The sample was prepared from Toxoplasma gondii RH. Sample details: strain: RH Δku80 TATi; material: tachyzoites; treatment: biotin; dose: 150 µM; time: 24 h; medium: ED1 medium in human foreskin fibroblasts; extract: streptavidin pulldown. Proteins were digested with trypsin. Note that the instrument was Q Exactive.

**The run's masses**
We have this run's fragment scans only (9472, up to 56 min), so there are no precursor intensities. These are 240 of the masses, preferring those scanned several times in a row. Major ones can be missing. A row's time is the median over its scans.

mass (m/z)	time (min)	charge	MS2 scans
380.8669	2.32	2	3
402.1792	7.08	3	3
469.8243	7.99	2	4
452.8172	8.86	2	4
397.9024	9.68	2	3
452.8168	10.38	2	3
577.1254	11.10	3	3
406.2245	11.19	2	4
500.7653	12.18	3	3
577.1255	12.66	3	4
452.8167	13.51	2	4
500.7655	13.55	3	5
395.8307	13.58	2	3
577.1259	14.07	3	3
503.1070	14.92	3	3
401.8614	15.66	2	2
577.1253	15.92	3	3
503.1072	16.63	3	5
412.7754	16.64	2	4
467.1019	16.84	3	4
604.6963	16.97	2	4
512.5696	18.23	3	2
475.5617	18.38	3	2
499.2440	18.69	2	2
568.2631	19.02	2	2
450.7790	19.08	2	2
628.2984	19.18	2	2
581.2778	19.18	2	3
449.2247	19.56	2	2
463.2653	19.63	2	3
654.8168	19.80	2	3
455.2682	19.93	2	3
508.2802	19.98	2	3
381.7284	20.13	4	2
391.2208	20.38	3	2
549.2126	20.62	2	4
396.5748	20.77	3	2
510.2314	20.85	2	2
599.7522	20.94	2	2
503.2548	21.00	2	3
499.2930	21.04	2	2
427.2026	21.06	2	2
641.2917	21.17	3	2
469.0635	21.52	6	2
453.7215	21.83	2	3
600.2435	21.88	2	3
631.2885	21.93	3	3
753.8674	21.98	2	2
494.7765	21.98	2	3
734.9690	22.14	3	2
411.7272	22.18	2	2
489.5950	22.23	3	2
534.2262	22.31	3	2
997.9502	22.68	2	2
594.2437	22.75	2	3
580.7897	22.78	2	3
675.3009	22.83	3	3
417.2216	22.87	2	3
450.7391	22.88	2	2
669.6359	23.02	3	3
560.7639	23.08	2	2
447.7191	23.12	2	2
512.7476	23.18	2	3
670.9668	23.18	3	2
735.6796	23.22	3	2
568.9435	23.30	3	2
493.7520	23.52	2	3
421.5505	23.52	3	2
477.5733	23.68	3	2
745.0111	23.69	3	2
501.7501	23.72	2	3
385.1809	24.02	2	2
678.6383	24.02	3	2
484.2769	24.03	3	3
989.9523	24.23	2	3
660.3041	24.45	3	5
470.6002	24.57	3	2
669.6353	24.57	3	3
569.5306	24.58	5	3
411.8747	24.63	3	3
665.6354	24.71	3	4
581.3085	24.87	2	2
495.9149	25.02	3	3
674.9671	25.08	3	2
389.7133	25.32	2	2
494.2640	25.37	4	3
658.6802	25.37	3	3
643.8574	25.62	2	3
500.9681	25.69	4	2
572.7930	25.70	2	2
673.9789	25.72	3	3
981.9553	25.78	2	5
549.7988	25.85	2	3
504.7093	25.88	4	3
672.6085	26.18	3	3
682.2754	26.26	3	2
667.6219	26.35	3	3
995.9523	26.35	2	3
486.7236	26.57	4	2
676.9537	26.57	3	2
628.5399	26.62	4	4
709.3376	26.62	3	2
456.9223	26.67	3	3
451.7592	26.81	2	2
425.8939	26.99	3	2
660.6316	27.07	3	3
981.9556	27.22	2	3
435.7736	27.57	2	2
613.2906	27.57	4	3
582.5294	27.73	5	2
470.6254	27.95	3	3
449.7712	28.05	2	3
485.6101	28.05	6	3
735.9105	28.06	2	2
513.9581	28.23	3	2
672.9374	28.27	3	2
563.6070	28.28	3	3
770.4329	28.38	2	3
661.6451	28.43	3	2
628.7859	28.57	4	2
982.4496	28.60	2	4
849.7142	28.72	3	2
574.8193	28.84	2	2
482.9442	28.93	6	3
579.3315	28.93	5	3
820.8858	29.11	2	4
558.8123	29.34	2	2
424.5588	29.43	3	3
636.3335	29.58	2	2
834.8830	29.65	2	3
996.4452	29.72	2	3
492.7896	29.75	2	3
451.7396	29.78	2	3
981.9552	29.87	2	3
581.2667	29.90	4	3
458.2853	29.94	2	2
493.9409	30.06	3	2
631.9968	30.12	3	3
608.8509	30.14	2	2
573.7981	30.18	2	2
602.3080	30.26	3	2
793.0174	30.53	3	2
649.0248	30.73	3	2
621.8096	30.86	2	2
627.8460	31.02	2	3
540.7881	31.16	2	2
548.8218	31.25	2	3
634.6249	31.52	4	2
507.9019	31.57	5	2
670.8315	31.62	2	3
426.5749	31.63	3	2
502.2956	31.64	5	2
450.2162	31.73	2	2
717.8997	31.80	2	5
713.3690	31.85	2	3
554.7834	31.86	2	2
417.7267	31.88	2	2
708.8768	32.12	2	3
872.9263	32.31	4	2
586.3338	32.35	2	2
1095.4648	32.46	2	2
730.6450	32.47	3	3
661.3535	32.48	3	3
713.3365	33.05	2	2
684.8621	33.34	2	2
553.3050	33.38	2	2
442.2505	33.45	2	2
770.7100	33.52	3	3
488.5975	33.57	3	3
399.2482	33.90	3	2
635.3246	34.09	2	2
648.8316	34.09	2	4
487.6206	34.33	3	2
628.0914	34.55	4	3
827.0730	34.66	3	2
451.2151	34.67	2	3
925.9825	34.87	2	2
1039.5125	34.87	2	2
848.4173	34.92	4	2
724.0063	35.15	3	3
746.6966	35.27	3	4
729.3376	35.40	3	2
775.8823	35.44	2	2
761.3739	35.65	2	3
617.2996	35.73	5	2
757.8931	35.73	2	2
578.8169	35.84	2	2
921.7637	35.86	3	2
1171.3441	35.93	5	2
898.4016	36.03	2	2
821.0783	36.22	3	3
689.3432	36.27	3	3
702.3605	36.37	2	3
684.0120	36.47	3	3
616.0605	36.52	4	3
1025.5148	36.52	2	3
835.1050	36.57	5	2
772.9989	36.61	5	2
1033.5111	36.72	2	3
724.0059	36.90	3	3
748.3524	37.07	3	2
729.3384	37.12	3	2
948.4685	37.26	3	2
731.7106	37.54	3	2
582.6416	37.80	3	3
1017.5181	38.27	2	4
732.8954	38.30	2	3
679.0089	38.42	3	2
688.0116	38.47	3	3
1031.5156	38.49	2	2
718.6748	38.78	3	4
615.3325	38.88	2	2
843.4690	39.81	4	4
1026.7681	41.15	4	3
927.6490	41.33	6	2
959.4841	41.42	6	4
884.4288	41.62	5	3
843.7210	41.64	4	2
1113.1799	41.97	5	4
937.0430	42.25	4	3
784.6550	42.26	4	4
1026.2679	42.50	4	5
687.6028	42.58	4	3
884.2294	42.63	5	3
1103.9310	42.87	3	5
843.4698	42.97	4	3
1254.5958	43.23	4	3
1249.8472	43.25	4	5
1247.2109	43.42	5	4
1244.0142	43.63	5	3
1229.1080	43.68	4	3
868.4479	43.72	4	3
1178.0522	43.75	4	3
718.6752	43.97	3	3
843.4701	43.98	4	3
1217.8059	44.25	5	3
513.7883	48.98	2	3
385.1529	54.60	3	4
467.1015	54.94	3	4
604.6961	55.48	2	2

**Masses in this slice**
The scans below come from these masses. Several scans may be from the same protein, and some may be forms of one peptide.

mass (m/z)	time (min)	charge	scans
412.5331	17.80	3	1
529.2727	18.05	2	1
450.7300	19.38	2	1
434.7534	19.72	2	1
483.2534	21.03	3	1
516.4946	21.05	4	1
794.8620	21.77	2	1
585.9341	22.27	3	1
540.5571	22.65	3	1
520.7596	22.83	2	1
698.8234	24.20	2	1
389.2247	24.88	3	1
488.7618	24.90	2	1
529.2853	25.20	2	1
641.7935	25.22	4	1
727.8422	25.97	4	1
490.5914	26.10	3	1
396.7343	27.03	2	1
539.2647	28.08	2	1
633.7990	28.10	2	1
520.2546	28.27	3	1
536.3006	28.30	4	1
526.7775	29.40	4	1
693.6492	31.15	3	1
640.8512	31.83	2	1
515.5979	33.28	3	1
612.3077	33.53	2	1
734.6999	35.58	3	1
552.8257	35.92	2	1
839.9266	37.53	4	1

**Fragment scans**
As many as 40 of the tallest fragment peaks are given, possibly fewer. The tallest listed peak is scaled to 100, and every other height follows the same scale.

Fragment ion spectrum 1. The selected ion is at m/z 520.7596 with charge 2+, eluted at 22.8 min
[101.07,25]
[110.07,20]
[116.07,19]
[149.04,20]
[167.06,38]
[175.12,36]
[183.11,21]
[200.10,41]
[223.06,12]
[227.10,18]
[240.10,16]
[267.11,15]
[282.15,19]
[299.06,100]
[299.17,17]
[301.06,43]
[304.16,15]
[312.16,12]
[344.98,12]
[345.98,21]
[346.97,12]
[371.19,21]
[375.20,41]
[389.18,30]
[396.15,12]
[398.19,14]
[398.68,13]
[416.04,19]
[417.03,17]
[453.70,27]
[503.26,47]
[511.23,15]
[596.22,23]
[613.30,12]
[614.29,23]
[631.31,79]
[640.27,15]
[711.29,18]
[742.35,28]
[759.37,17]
ID: (-17.03)-QVAQQQAER (99%)
Fragment matches: {"101.07": "imm. Q", "175.12": "y1", "183.11": "a2", "282.15": "b3", "299.17": "internal VAQ", "304.16": "y2", "371.19": "y6-H2O++", "375.20": "y3", "503.26": "y4", "613.30": "y5-H2O", "614.29": "y5-NH3", "631.31": "y5", "742.35": "y6-NH3", "759.37": "y6"}

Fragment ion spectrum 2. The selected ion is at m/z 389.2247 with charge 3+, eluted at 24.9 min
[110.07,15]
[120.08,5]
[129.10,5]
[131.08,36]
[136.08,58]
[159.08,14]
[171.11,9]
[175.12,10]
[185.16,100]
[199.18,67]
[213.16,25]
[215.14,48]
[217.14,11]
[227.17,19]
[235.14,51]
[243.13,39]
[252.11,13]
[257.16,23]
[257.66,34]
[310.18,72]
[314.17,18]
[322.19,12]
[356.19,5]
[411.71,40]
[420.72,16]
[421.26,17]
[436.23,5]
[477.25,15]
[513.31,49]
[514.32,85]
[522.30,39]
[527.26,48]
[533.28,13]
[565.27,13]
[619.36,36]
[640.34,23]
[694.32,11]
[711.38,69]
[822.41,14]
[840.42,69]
ID: VLIEAIHNEK (99%)
Fragment matches: {"110.07": "imm. H", "129.10": "y1-H2O", "185.16": "a2", "213.16": "b2", "314.17": "internal IEA", "322.19": "internal AIH", "356.19": "y6++", "411.71": "y7-H2O++", "420.72": "y7++", "436.23": "internal AIHN", "477.25": "y8++", "527.26": "y4", "640.34": "y5", "711.38": "y6", "822.41": "y7-H2O", "840.42": "y7"}

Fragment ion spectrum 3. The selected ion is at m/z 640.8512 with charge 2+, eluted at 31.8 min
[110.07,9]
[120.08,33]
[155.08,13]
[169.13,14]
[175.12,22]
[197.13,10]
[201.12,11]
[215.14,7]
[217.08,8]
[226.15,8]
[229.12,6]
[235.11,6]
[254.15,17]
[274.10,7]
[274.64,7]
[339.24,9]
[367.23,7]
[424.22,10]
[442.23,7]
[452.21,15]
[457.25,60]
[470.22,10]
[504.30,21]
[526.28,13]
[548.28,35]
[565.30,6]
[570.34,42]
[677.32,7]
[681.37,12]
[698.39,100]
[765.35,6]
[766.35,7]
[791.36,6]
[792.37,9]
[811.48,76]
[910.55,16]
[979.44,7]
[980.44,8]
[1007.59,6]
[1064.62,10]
ID: TDGPVIQLPNAR (99%)
Fragment matches: {"155.08": "internal GP", "169.13": "internal PV-CO", "175.12": "y1", "197.13": "internal PV", "217.08": "b2", "254.15": "internal GPV", "274.10": "b3", "367.23": "internal GPVI", "442.23": "a5", "452.21": "b5-H2O", "457.25": "y4", "470.22": "b5", "504.30": "y9++", "565.30": "b6-H2O", "570.34": "y5", "681.37": "y6-NH3", "698.39": "y6", "811.48": "y7", "910.55": "y8", "1007.59": "y9", "1064.62": "y10"}

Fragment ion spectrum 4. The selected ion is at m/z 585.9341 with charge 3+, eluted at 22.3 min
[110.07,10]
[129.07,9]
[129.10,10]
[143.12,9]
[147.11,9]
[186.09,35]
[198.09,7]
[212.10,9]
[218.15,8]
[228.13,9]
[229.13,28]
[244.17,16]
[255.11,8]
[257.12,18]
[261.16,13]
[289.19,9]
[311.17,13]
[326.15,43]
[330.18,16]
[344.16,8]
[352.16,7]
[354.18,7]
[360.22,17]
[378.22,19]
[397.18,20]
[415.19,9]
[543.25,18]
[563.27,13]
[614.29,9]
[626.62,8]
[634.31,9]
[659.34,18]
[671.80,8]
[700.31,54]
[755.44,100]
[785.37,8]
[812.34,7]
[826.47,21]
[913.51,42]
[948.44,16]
ID: EGGLGDAAHGGAEAGETTR (90%)
Fragment matches: {"110.07": "imm. H", "186.09": "internal GGA", "228.13": "internal GGL", "543.25": "y11++", "563.27": "y5", "614.29": "y13++", "634.31": "y6", "671.80": "y14++", "700.31": "y15++", "785.37": "y17++", "948.44": "y10"}

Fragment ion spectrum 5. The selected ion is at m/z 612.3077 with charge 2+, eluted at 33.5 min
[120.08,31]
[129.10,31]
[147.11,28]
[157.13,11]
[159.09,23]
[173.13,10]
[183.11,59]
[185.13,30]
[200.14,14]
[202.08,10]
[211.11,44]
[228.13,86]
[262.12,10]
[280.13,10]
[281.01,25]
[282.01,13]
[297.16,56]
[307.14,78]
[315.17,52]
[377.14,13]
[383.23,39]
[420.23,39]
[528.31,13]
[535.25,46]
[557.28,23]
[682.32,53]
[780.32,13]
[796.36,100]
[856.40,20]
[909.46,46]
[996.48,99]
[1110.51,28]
ID: LNSLNFDLC(+57.02)K (99%)
Fragment matches: {"120.08": "imm. F", "129.10": "y1-H2O", "147.11": "y1", "200.14": "a2", "202.08": "internal NS", "211.11": "b2-NH3", "228.13": "b2", "262.12": "internal NF", "297.16": "b3-H2O", "307.14": "y2", "315.17": "b3", "377.14": "internal NFD", "420.23": "y3", "535.25": "y4", "682.32": "y5", "796.36": "y6", "909.46": "y7", "996.48": "y8", "1110.51": "y9"}

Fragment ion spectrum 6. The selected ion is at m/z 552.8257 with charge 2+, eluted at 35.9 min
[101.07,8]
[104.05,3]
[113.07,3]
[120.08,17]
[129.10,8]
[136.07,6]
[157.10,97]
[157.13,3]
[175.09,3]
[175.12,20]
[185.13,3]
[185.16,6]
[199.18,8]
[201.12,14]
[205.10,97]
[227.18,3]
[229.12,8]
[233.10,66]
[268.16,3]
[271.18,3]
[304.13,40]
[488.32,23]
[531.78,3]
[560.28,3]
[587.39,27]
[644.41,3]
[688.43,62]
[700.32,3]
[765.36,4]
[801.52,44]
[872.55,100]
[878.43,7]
ID: TMALTVSLLR (99%)
Fragment matches: {"104.05": "imm. M", "157.13": "internal AL-CO", "175.12": "y1", "185.13": "internal AL", "199.18": "internal LL-CO", "201.12": "internal TV", "205.10": "a2", "227.18": "internal LL", "233.10": "b2", "271.18": "y2-NH3", "304.13": "b3", "488.32": "y4", "587.39": "y5", "688.43": "y6", "801.52": "y7", "872.55": "y8"}

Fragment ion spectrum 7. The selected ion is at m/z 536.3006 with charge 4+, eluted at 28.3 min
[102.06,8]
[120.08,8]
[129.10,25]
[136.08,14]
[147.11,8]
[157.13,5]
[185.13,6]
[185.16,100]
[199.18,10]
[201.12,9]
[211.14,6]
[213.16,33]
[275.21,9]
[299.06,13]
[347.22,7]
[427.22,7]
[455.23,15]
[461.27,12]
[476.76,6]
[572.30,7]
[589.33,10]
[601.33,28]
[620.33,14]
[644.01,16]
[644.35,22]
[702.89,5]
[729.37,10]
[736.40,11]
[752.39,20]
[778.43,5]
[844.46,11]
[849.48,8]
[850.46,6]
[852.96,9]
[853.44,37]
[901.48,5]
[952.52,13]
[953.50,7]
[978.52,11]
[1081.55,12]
ID: VIAGPGDKPLIEVTYQGEKK (99%)
Fragment matches: {"102.06": "imm. E", "129.10": "y1-H2O", "136.08": "imm. Y", "147.11": "y1", "157.13": "internal IA-CO", "185.13": "internal IA", "185.16": "a2", "201.12": "internal VT", "211.14": "internal PL", "213.16": "b2", "275.21": "y2", "427.22": "y7++", "461.27": "y4", "476.76": "y8++", "572.30": "y5-NH3", "589.33": "y5", "601.33": "y16+++", "620.33": "y17+++", "644.01": "y18+++", "644.35": "y18+++ iso1", "702.89": "y12++", "752.39": "y6", "844.46": "y15-NH3++", "852.96": "y15++", "853.44": "y7", "901.48": "y16++", "952.52": "y8", "1081.55": "y9"}

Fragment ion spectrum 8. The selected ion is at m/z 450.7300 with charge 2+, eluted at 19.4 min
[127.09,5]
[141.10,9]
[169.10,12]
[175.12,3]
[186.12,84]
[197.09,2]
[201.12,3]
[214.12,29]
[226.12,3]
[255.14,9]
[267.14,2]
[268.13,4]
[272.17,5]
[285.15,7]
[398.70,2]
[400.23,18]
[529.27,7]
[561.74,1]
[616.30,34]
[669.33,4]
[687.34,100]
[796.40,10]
ID: NVASEPGAR (75%); else none of these (25%)
Fragment matches: {"175.12": "y1", "186.12": "a2", "197.09": "b2-NH3", "214.12": "b2", "226.12": "internal PGA", "267.14": "b3-H2O", "268.13": "b3-NH3", "285.15": "b3", "400.23": "y4", "529.27": "y5", "616.30": "y6", "669.33": "y7-H2O", "687.34": "y7"}

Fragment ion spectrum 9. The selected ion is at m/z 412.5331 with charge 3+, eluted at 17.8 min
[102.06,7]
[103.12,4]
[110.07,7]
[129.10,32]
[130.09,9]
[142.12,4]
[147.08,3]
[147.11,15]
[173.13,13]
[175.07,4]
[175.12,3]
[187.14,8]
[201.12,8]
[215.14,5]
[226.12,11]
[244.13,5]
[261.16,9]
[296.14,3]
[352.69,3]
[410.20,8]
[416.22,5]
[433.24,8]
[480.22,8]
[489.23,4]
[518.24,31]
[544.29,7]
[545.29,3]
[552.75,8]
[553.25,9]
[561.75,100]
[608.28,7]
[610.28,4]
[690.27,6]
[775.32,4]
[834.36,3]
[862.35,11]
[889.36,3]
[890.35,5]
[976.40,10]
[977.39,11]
ID: ISSEDRDTANK (99%)
Fragment matches: {"102.06": "imm. E", "129.10": "y1-H2O", "130.09": "y1-NH3", "147.08": "internal SS-CO", "147.11": "y1", "173.13": "a2", "175.07": "internal SS", "201.12": "b2", "244.13": "y2-NH3", "261.16": "y2", "352.69": "y6++", "410.20": "y7++", "433.24": "y4", "518.24": "y9++", "552.75": "y10-H2O++", "553.25": "y10-NH3++", "561.75": "y10++"}

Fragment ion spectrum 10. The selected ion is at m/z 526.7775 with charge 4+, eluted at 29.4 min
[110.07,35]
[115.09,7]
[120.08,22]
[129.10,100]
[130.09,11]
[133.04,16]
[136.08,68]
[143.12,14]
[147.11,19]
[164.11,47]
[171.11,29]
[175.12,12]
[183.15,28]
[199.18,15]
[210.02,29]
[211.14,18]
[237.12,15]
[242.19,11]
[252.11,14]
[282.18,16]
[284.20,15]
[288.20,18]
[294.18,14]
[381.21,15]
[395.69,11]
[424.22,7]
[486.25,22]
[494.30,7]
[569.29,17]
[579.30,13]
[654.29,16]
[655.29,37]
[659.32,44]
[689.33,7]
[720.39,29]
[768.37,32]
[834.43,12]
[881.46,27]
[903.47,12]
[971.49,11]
ID: LKPLATYC(+57.02)SVHNPEISFK (99%)
Fragment matches: {"110.07": "imm. H", "120.08": "imm. F", "129.10": "y1-H2O", "130.09": "y1-NH3", "133.04": "imm. C(cam)", "136.08": "imm. Y", "147.11": "y1", "242.19": "b2", "282.18": "internal PLA", "294.18": "y2", "381.21": "y3", "486.25": "y8++", "494.30": "y4", "579.30": "y10++", "659.32": "y11++", "720.39": "y6", "834.43": "y7", "971.49": "y8"}

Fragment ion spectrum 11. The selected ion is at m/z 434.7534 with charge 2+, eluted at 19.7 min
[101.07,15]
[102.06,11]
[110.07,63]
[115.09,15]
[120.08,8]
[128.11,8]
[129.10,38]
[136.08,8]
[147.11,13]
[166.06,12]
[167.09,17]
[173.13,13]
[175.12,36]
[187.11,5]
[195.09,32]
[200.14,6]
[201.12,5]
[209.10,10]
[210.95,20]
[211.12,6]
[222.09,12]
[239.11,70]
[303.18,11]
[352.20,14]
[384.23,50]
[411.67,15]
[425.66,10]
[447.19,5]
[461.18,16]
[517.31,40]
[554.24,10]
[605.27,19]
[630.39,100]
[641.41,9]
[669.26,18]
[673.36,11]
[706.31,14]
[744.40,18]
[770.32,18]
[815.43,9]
ID: THLQTLR (98%)
Fragment matches: {"101.07": "imm. Q", "110.07": "imm. H", "175.12": "y1", "211.12": "a2", "239.11": "b2", "352.20": "b3", "384.23": "y6++", "517.31": "y4", "630.39": "y5"}

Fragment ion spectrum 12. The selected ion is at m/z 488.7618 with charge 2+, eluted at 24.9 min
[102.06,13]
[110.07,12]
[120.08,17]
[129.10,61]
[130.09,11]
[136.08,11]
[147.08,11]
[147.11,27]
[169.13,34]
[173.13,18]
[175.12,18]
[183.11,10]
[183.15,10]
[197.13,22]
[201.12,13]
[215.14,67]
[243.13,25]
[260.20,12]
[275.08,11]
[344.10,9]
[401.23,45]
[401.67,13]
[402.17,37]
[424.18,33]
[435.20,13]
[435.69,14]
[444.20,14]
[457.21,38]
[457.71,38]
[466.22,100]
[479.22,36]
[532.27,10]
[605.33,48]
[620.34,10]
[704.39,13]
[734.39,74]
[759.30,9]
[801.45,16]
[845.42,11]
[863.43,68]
ID: IENC(+57.02)SIIK (99%)
Fragment matches: {"102.06": "imm. E", "129.10": "y1-H2O", "130.09": "y1-NH3", "147.11": "y1", "215.14": "a2", "243.13": "b2", "260.20": "y2", "620.34": "y5", "734.39": "y6", "845.42": "y7-H2O", "863.43": "y7"}

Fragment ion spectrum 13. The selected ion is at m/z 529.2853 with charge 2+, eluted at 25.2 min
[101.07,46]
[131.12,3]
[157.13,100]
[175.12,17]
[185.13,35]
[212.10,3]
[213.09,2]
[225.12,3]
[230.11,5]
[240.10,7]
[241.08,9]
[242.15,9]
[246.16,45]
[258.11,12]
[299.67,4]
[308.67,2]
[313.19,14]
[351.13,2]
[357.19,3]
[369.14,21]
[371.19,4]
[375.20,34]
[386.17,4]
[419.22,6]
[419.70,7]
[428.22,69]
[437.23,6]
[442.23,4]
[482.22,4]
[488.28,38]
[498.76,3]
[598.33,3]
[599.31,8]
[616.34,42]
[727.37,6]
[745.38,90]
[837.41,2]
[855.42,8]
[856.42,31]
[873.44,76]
ID: ALQEQLEAR (99%)
Fragment matches: {"101.07": "imm. Q", "157.13": "a2", "175.12": "y1", "185.13": "b2", "230.11": "internal QE-CO", "240.10": "internal QE-H2O", "242.15": "internal LQ", "246.16": "y2", "258.11": "internal QE", "299.67": "y5-H2O++", "308.67": "y5++", "313.19": "b3", "357.19": "y3-H2O", "371.19": "internal LQE", "375.20": "y3", "386.17": "internal QEQ", "428.22": "y7-H2O++", "437.23": "y7++", "442.23": "b4", "488.28": "y4", "598.33": "y5-H2O", "599.31": "y5-NH3", "616.34": "y5", "727.37": "y6-H2O", "745.38": "y6", "855.42": "y7-H2O", "856.42": "y7-NH3", "873.44": "y7"}

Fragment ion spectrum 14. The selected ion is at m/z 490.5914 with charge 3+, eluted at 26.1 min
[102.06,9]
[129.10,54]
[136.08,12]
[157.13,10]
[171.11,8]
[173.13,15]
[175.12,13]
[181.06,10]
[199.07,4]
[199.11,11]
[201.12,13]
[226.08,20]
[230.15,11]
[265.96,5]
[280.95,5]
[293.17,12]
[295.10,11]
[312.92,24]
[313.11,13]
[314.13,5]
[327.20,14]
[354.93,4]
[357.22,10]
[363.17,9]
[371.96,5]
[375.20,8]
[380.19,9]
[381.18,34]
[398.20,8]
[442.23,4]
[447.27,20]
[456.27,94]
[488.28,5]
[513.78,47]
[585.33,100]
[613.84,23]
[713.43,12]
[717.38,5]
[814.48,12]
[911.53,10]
ID: ENSIDPTKPLAER (99%)
Fragment matches: {"102.06": "a1", "171.11": "internal PT-CO", "173.13": "internal SI-CO", "175.12": "y1", "199.11": "internal PT", "201.12": "internal SI", "226.08": "b2-H2O", "230.15": "internal TK", "293.17": "y5++", "313.11": "b3-H2O", "314.13": "internal DPT", "327.20": "internal PTK", "357.22": "y6++", "375.20": "y3", "442.23": "internal DPTK", "447.27": "y8-H2O++", "456.27": "y8++", "488.28": "y4", "513.78": "y9++", "585.33": "y5", "613.84": "y11++", "713.43": "y6", "814.48": "y7", "911.53": "y8"}

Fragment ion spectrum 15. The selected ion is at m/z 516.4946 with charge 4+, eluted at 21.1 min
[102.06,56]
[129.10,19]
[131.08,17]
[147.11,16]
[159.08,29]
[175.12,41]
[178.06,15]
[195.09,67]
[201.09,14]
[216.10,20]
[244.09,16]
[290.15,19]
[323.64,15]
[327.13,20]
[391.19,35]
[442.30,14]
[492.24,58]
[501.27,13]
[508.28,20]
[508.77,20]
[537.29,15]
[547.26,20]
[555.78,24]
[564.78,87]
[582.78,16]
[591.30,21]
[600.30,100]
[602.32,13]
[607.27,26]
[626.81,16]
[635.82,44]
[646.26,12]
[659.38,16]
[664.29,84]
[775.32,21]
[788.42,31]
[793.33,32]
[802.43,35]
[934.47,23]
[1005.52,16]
ID: GHSVRPPAPGGDAAEGDTTDR (99%)
Fragment matches: {"102.06": "imm. E", "175.12": "y1", "195.09": "b2", "201.09": "internal AE", "244.09": "internal GDA", "290.15": "y2", "323.64": "y6-H2O++", "327.13": "internal PGGD", "391.19": "y3", "492.24": "y4", "537.29": "b5", "555.78": "b12-H2O++", "564.78": "b12++", "591.30": "b13-H2O++", "600.30": "b13++", "607.27": "y5", "626.81": "b14-H2O++", "635.82": "b14++", "664.29": "y6", "775.32": "y7-H2O", "793.33": "y7", "802.43": "b8"}

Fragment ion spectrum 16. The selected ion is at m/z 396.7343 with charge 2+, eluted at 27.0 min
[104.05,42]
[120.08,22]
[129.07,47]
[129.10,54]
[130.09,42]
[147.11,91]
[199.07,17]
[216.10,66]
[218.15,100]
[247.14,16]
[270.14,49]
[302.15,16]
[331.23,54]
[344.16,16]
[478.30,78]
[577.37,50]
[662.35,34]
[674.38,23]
ID: TNVFLAK (99%)
Fragment matches: {"120.08": "imm. F", "129.10": "y1-H2O", "130.09": "y1-NH3", "147.11": "y1", "199.07": "b2-NH3", "216.10": "b2", "218.15": "y2", "247.14": "internal VF", "331.23": "y3", "478.30": "y4", "577.37": "y5", "674.38": "y6-NH3"}

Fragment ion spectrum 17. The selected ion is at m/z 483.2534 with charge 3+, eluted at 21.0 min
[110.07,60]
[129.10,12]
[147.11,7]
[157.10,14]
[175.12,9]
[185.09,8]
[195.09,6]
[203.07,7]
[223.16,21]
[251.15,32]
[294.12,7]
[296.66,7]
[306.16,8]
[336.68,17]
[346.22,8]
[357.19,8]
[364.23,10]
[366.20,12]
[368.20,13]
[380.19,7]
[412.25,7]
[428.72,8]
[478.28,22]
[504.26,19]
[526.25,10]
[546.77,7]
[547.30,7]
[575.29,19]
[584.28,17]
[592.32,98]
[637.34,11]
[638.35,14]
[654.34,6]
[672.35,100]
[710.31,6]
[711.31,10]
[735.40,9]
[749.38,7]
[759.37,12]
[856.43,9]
ID: HLINNPSPAHGYK (99%)
Fragment matches: {"110.07": "imm. H", "129.10": "y1-H2O", "147.11": "y1", "157.10": "internal PS-CO", "185.09": "internal PS", "195.09": "internal HG", "223.16": "a2", "251.15": "b2", "296.66": "b5++", "306.16": "internal PAH", "336.68": "y6++", "346.22": "b3-H2O", "364.23": "b3", "380.19": "y7++", "428.72": "y8++", "478.28": "b4", "504.26": "y4", "575.29": "y5", "592.32": "b5", "672.35": "y6", "759.37": "y7", "856.43": "y8"}

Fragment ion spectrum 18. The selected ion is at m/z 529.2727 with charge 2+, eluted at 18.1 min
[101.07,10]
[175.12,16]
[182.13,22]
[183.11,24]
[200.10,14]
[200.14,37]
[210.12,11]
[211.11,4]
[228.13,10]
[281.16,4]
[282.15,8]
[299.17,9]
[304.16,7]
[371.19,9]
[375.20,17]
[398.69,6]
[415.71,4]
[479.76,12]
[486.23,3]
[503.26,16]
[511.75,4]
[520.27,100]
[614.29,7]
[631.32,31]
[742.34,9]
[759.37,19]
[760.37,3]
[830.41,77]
Relative to scan 1, this peptide measures about 17.03 Da heavier. Shared peaks include that scan's y1, y2, y3, y4, y5 and y6. Moved by the same mass: that scan's b3 to 299.17.
ID: QVAQQQAER (99%)
Fragment matches: {"101.07": "a1", "175.12": "y1", "200.10": "internal AQ", "200.14": "a2", "210.12": "b2-H2O", "211.11": "b2-NH3", "228.13": "b2", "281.16": "b3-H2O", "282.15": "b3-NH3", "299.17": "b3", "304.16": "y2", "371.19": "y6-H2O++", "375.20": "y3", "415.71": "y7++", "486.23": "y4-NH3", "503.26": "y4", "520.27": "parent-H2O++", "614.29": "y5-NH3", "631.32": "y5", "742.34": "y6-NH3", "759.37": "y6", "830.41": "y7"}

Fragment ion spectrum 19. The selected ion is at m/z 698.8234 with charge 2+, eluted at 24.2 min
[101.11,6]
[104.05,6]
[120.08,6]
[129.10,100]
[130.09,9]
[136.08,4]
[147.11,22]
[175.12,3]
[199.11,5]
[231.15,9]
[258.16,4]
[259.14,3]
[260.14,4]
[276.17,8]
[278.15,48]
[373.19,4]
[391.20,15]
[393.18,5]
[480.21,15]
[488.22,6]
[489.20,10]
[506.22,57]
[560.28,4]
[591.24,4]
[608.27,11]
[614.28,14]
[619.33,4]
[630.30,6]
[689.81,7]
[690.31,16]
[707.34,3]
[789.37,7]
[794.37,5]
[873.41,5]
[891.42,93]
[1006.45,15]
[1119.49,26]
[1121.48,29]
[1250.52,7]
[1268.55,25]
ID: KFDDPSVQSDMK (99%)
Fragment matches: {"101.11": "a1", "104.05": "imm. M", "120.08": "imm. F", "129.10": "y1-H2O", "130.09": "y1-NH3", "147.11": "y1", "258.16": "b2-H2O", "259.14": "b2-NH3", "260.14": "y2-H2O", "276.17": "b2", "278.15": "y2", "373.19": "b3-H2O", "391.20": "b3", "393.18": "y3", "480.21": "y4", "488.22": "b4-H2O", "489.20": "b4-NH3", "506.22": "b4", "591.24": "y5-NH3", "608.27": "y5", "614.28": "internal PSVQSD", "689.81": "parent-H2O++", "690.31": "b6", "707.34": "y6", "789.37": "b7", "794.37": "y7", "873.41": "y8-H2O", "891.42": "y8", "1006.45": "y9", "1119.49": "b10", "1121.48": "y10", "1268.55": "y11"}

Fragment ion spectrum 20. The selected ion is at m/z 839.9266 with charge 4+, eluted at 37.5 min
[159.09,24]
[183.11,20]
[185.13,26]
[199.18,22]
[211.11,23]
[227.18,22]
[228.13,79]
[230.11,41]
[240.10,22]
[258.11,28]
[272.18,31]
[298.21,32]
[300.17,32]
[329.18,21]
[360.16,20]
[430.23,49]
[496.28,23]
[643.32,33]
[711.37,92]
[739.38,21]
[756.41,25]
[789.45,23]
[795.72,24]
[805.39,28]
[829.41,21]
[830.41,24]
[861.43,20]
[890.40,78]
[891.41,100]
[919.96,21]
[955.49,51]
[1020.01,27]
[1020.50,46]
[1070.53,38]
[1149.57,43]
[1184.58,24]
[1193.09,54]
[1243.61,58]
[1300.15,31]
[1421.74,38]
ID: unknown

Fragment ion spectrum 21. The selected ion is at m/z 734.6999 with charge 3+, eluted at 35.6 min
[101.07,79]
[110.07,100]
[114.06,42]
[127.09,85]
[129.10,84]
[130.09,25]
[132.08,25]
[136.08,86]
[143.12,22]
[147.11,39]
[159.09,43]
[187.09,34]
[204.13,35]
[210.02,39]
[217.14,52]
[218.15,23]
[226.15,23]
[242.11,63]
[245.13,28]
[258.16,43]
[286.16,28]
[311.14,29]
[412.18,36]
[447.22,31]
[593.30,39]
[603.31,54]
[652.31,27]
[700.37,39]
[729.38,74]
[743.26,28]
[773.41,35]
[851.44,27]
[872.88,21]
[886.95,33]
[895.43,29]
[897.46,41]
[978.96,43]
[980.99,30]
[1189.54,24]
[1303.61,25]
ID: (+42.01)-AQSTASAILKDDADGLGVNEGK (90%)
Fragment matches: {"101.07": "imm. Q", "114.06": "b1", "129.10": "y1-H2O", "130.09": "y1-NH3", "147.11": "y1", "204.13": "y2", "242.11": "b2", "311.14": "b3-H2O", "412.18": "b4-H2O", "447.22": "y4", "603.31": "y6", "773.41": "y8", "851.44": "y17++", "886.95": "y18++", "980.99": "y20++", "1189.54": "y12"}

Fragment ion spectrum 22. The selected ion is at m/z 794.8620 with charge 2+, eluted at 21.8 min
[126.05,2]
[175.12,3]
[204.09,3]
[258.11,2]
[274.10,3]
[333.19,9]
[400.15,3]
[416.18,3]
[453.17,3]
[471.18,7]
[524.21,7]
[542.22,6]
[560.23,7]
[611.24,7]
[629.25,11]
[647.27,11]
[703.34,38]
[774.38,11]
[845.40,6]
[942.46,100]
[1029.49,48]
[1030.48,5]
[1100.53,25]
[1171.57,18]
ID: GSSGEAASPAAPSADASR (99%)
Fragment matches: {"175.12": "y1", "258.11": "internal GEA", "274.10": "internal SGE", "333.19": "y3", "400.15": "b5-H2O", "471.18": "b6-H2O", "542.22": "b7-H2O", "560.23": "b7", "629.25": "b8-H2O", "647.27": "b8", "703.34": "y7", "774.38": "y8", "845.40": "y9", "942.46": "y10", "1029.49": "y11", "1100.53": "y12", "1171.57": "y13"}

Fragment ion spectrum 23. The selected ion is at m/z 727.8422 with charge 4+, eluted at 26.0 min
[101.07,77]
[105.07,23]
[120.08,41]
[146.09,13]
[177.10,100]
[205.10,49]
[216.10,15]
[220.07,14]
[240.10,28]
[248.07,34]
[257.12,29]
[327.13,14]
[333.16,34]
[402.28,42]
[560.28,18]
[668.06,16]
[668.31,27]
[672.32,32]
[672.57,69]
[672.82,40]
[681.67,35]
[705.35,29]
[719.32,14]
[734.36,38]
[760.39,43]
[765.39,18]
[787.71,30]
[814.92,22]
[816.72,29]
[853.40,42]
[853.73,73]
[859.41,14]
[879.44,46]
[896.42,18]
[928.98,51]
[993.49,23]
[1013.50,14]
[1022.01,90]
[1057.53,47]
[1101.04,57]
ID: GFQQSC(+57.02)SAGEVEVRPDGSASVNEDVRK (99%)
Fragment matches: {"101.07": "imm. Q", "120.08": "imm. F", "177.10": "a2", "205.10": "b2", "216.10": "internal QS", "220.07": "internal SC(+57.02)-CO", "248.07": "internal SC(+57.02)", "257.12": "internal QQ", "333.16": "b3", "402.28": "y3", "681.67": "y19+++", "705.35": "y20+++", "734.36": "y21+++", "760.39": "y6", "765.39": "y14++", "787.71": "y22+++", "814.92": "y15++", "816.72": "y23+++", "859.41": "y24+++", "879.44": "y16++", "928.98": "y17++", "993.49": "y18++", "1013.50": "y19-NH3++", "1022.01": "y19++", "1057.53": "y20++", "1101.04": "y21++"}

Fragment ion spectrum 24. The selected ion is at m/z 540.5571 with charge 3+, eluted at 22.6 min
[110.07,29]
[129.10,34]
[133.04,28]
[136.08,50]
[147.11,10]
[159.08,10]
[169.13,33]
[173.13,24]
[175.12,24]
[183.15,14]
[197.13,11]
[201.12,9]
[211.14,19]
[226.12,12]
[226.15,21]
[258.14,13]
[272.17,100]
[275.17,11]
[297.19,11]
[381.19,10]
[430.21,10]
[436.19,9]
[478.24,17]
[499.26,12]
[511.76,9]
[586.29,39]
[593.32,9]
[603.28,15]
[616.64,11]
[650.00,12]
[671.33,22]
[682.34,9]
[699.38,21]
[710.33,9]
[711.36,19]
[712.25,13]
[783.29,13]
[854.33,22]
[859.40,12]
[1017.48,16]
ID: SDDAHDAAAYDTDPR (90%)
Fragment matches: {"110.07": "imm. H", "136.08": "imm. Y", "175.12": "y1", "272.17": "y2", "603.28": "y5", "712.25": "b7", "783.29": "b8", "854.33": "b9"}

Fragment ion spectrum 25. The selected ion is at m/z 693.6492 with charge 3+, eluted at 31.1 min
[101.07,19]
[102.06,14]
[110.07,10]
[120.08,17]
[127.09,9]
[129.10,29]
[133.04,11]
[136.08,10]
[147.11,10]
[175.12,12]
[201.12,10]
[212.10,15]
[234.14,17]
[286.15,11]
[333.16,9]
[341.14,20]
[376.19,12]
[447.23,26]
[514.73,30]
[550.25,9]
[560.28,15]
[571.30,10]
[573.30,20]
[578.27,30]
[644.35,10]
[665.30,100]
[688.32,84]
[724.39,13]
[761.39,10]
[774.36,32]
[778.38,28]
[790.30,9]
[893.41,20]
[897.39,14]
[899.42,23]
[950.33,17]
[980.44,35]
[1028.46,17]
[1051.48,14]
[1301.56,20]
ID: RVWMDPNEASDISMANSR (99%)
Fragment matches: {"102.06": "imm. E", "120.08": "b2-NH3++", "175.12": "y1", "201.12": "internal IS", "212.10": "internal PN", "286.15": "internal VW", "333.16": "y6++", "341.14": "internal PNE", "376.19": "y3", "447.23": "y4", "514.73": "b8++", "550.25": "b9++", "573.30": "b4", "578.27": "y5", "665.30": "y6", "688.32": "b5", "778.38": "y7", "893.41": "y8", "899.42": "b7", "980.44": "y9", "1028.46": "b8", "1051.48": "y10", "1301.56": "b11"}

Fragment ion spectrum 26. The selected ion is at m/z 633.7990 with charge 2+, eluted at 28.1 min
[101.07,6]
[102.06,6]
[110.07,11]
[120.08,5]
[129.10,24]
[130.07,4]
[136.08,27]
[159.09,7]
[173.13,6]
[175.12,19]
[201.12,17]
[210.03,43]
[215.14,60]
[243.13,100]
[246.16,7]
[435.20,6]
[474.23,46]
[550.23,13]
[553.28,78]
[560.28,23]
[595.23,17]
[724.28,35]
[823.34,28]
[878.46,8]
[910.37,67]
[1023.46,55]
ID: LELSVEC(+57.02)C(+57.02)QK isolated at M+1 (99%)
Fragment matches: {"101.07": "imm. Q", "102.06": "imm. E", "129.10": "y1-H2O", "173.13": "internal LS-CO", "201.12": "internal LS", "215.14": "a2", "243.13": "b2", "435.20": "y3", "595.23": "y4", "724.28": "y5", "823.34": "y6", "910.37": "y7", "1023.46": "y8"}

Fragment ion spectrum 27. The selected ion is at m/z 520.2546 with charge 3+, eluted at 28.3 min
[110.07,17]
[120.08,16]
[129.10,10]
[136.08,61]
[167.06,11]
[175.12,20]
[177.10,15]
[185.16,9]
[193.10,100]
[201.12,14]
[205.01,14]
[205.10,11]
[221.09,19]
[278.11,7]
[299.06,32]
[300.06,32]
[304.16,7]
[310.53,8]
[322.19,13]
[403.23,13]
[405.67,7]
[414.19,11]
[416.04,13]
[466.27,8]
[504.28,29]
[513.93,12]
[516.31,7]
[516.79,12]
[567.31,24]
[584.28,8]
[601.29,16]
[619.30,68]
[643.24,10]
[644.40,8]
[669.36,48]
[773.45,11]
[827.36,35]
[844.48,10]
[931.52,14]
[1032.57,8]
ID: LAHFDQDIDTVER (99%)
Fragment matches: {"110.07": "imm. H", "120.08": "imm. F", "175.12": "y1", "304.16": "y2", "322.19": "b3", "403.23": "y3", "405.67": "b7-NH3++", "414.19": "b7++", "504.28": "y4", "584.28": "b5", "601.29": "y5-H2O", "619.30": "y5", "827.36": "b7"}
Probably co-isolated: GYGFTTSAEKEIVR [z=3] - b2 221.09, b3 278.11, y4 516.31, y6 773.45, y7 844.48, y8 931.52, y9 1032.57

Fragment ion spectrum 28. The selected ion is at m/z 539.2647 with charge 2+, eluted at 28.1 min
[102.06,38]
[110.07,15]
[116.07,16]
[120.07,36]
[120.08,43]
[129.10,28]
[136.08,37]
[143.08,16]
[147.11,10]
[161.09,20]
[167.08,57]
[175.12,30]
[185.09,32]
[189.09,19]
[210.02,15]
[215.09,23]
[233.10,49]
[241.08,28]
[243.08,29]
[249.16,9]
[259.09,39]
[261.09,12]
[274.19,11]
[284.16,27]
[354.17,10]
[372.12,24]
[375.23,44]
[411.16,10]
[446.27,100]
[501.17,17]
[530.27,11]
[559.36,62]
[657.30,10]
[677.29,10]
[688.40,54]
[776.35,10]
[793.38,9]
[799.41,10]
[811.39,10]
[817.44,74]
ID: EMEELATVR (99%)
Fragment matches: {"102.06": "a1", "175.12": "y1", "233.10": "a2", "241.08": "internal EE-H2O", "243.08": "b2-H2O", "259.09": "internal EE", "261.09": "b2", "274.19": "y2", "372.12": "b3-H2O", "375.23": "y3", "446.27": "y4", "501.17": "b4-H2O", "559.36": "y5", "688.40": "y6", "817.44": "y7"}

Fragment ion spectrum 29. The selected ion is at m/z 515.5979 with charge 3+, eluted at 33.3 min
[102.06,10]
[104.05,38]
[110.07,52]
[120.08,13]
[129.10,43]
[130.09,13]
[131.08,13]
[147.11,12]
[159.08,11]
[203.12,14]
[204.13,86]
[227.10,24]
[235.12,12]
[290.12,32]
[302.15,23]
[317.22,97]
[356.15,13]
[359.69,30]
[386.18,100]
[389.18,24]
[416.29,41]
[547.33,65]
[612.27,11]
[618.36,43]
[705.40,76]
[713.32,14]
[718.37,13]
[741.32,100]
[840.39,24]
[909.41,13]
ID: TFHPEEVSAMVLGK (99%)
Fragment matches: {"102.06": "imm. E", "104.05": "imm. M", "110.07": "imm. H", "120.08": "imm. F", "129.10": "y1-H2O", "130.09": "y1-NH3", "131.08": "internal SA-CO", "147.11": "y1", "159.08": "internal SA", "204.13": "y2", "227.10": "internal PE", "235.12": "internal HP", "290.12": "internal SAM", "302.15": "internal AMV", "317.22": "y3", "356.15": "internal PEE", "386.18": "b3", "389.18": "internal VSAM", "416.29": "y4", "547.33": "y5", "612.27": "b5", "618.36": "y6", "705.40": "y7", "713.32": "a6", "741.32": "b6", "840.39": "b7", "909.41": "b8-H2O"}

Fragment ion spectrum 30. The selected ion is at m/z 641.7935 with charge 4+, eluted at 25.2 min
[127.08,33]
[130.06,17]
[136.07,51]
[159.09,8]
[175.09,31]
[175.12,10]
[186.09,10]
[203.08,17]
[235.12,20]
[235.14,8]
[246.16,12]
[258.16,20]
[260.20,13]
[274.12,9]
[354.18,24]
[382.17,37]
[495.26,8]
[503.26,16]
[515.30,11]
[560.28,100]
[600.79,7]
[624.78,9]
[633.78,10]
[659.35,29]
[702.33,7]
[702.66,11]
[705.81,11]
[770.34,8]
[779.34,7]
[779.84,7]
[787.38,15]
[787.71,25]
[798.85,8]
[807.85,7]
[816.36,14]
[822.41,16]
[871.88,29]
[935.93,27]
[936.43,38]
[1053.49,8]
ID: none found

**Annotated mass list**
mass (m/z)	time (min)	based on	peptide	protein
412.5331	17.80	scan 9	ISSEDRDTANK	Heat shock protein 70, putative (A0A0F7V4M1)
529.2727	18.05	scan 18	QVAQQQAER	Prohibitin (B9PGD2)
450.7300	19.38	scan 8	NVASEPGAR (uncertain)	-
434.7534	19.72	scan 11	THLQTLR	NTP1
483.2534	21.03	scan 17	HLINNPSPAHGYK	NTP3 (or a close relative)
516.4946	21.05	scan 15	GHSVRPPAPGGDAAEGDTTDR	Not1 N-terminal domain, CCR4-Not complex component protein (A0A7J6K3W8)
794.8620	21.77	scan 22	GSSGEAASPAAPSADASR	Not1 N-terminal domain, CCR4-Not complex component protein (A0A7J6K3W8)
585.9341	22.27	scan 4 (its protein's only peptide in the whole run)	EGGLGDAAHGGAEAGETTR	Transmembrane amino acid transporter protein (B9Q7Y3) (rests on one peptide)
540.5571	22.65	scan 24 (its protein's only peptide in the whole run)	SDDAHDAAAYDTDPR	RNA recognition motif-containing protein (A0A7J6JU32) (rests on one peptide)
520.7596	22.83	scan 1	(-17.03)-QVAQQQAER	Prohibitin (B9PGD2)
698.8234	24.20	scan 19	KFDDPSVQSDMK	Heat shock protein 70, putative (A0A0F7V4M1)
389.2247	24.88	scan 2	VLIEAIHNEK	60s ribosomal protein L19, putative (B9PTQ0)
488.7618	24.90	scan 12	IENC(+57.02)SIIK	NTP3 (or a close relative)
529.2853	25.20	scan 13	ALQEQLEAR	60s ribosomal protein L19, putative (B9PTQ0)
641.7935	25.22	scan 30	unassigned	-
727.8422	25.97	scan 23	GFQQSC(+57.02)SAGEVEVRPDGSASVNEDVRK	NTP3 (or a close relative)
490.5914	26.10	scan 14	ENSIDPTKPLAER	NTP3 (or a close relative)
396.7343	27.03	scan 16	TNVFLAK	NTP3 (or a close relative)
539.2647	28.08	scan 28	EMEELATVR	ATPase, AAA family domain-containing protein (B6KM09)
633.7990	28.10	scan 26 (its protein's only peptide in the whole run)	LELSVEC(+57.02)C(+57.02)QK isolated at M+1	Uncharacterized protein (A0A125YKA2) (rests on one peptide)
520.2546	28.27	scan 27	LAHFDQDIDTVER	ATPase, AAA family domain-containing protein (B6KM09)
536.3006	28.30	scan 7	VIAGPGDKPLIEVTYQGEKK	Heat shock protein 70, putative (A0A0F7V4M1)
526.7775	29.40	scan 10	LKPLATYC(+57.02)SVHNPEISFK	NTP1
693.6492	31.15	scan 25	RVWMDPNEASDISMANSR	60s ribosomal protein L19, putative (B9PTQ0)
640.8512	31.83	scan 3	TDGPVIQLPNAR	NTP3 (or a close relative)
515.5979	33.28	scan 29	TFHPEEVSAMVLGK	Heat shock protein 70, putative (A0A0F7V4M1)
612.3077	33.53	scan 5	LNSLNFDLC(+57.02)K	NTP3 (or a close relative)
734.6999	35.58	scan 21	(+42.01)-AQSTASAILKDDADGLGVNEGK	26S proteasome non-ATPase regulatory subunit,putative (B9PKI5)
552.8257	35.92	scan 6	TMALTVSLLR	NTP3 (or a close relative)
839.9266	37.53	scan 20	unassigned	-

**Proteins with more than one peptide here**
- Scans 2, 13 and 25: 3 peptides of 60s ribosomal protein L19, putative (BN1205_083290, B9PTQ0). These scans cover residues 20-37, 136-145 and 153-161 of its 187 residues.
- Scans 3, 5, 6, 12, 14, 16, 17 and 23: 8 peptides of Nucleoside-triphosphatase 1 (NTP3, Q27893). These scans cover residues 78-84, 208-220, 360-386, 415-427, 430-437, 534-545 and 550-569 of its 628 residues. Each could also come from a close relative.
- Scans 7, 9, 19 and 29: 4 peptides of Heat shock protein 70, putative (BN1205_021100, A0A0F7V4M1). These scans cover residues 77-88, 94-127 and 564-574 of its 667 residues.
- Scans 10 and 11: 2 peptides of Nucleoside-triphosphatase 2 (NTP1, Q27895). These scans cover residues 47-53 and 389-406 of its 628 residues.
- Scans 15 and 22: 2 peptides of Not1 N-terminal domain, CCR4-Not complex component protein (TGRH88_077000, A0A7J6K3W8). These scans cover residues 386-403 and 558-578 of its 778 residues.
- Scans 27 and 28: 2 peptides of ATPase, AAA family domain-containing protein (BN1205_062690, B6KM09). These scans cover residues 78-86 and 558-570 of its 588 residues.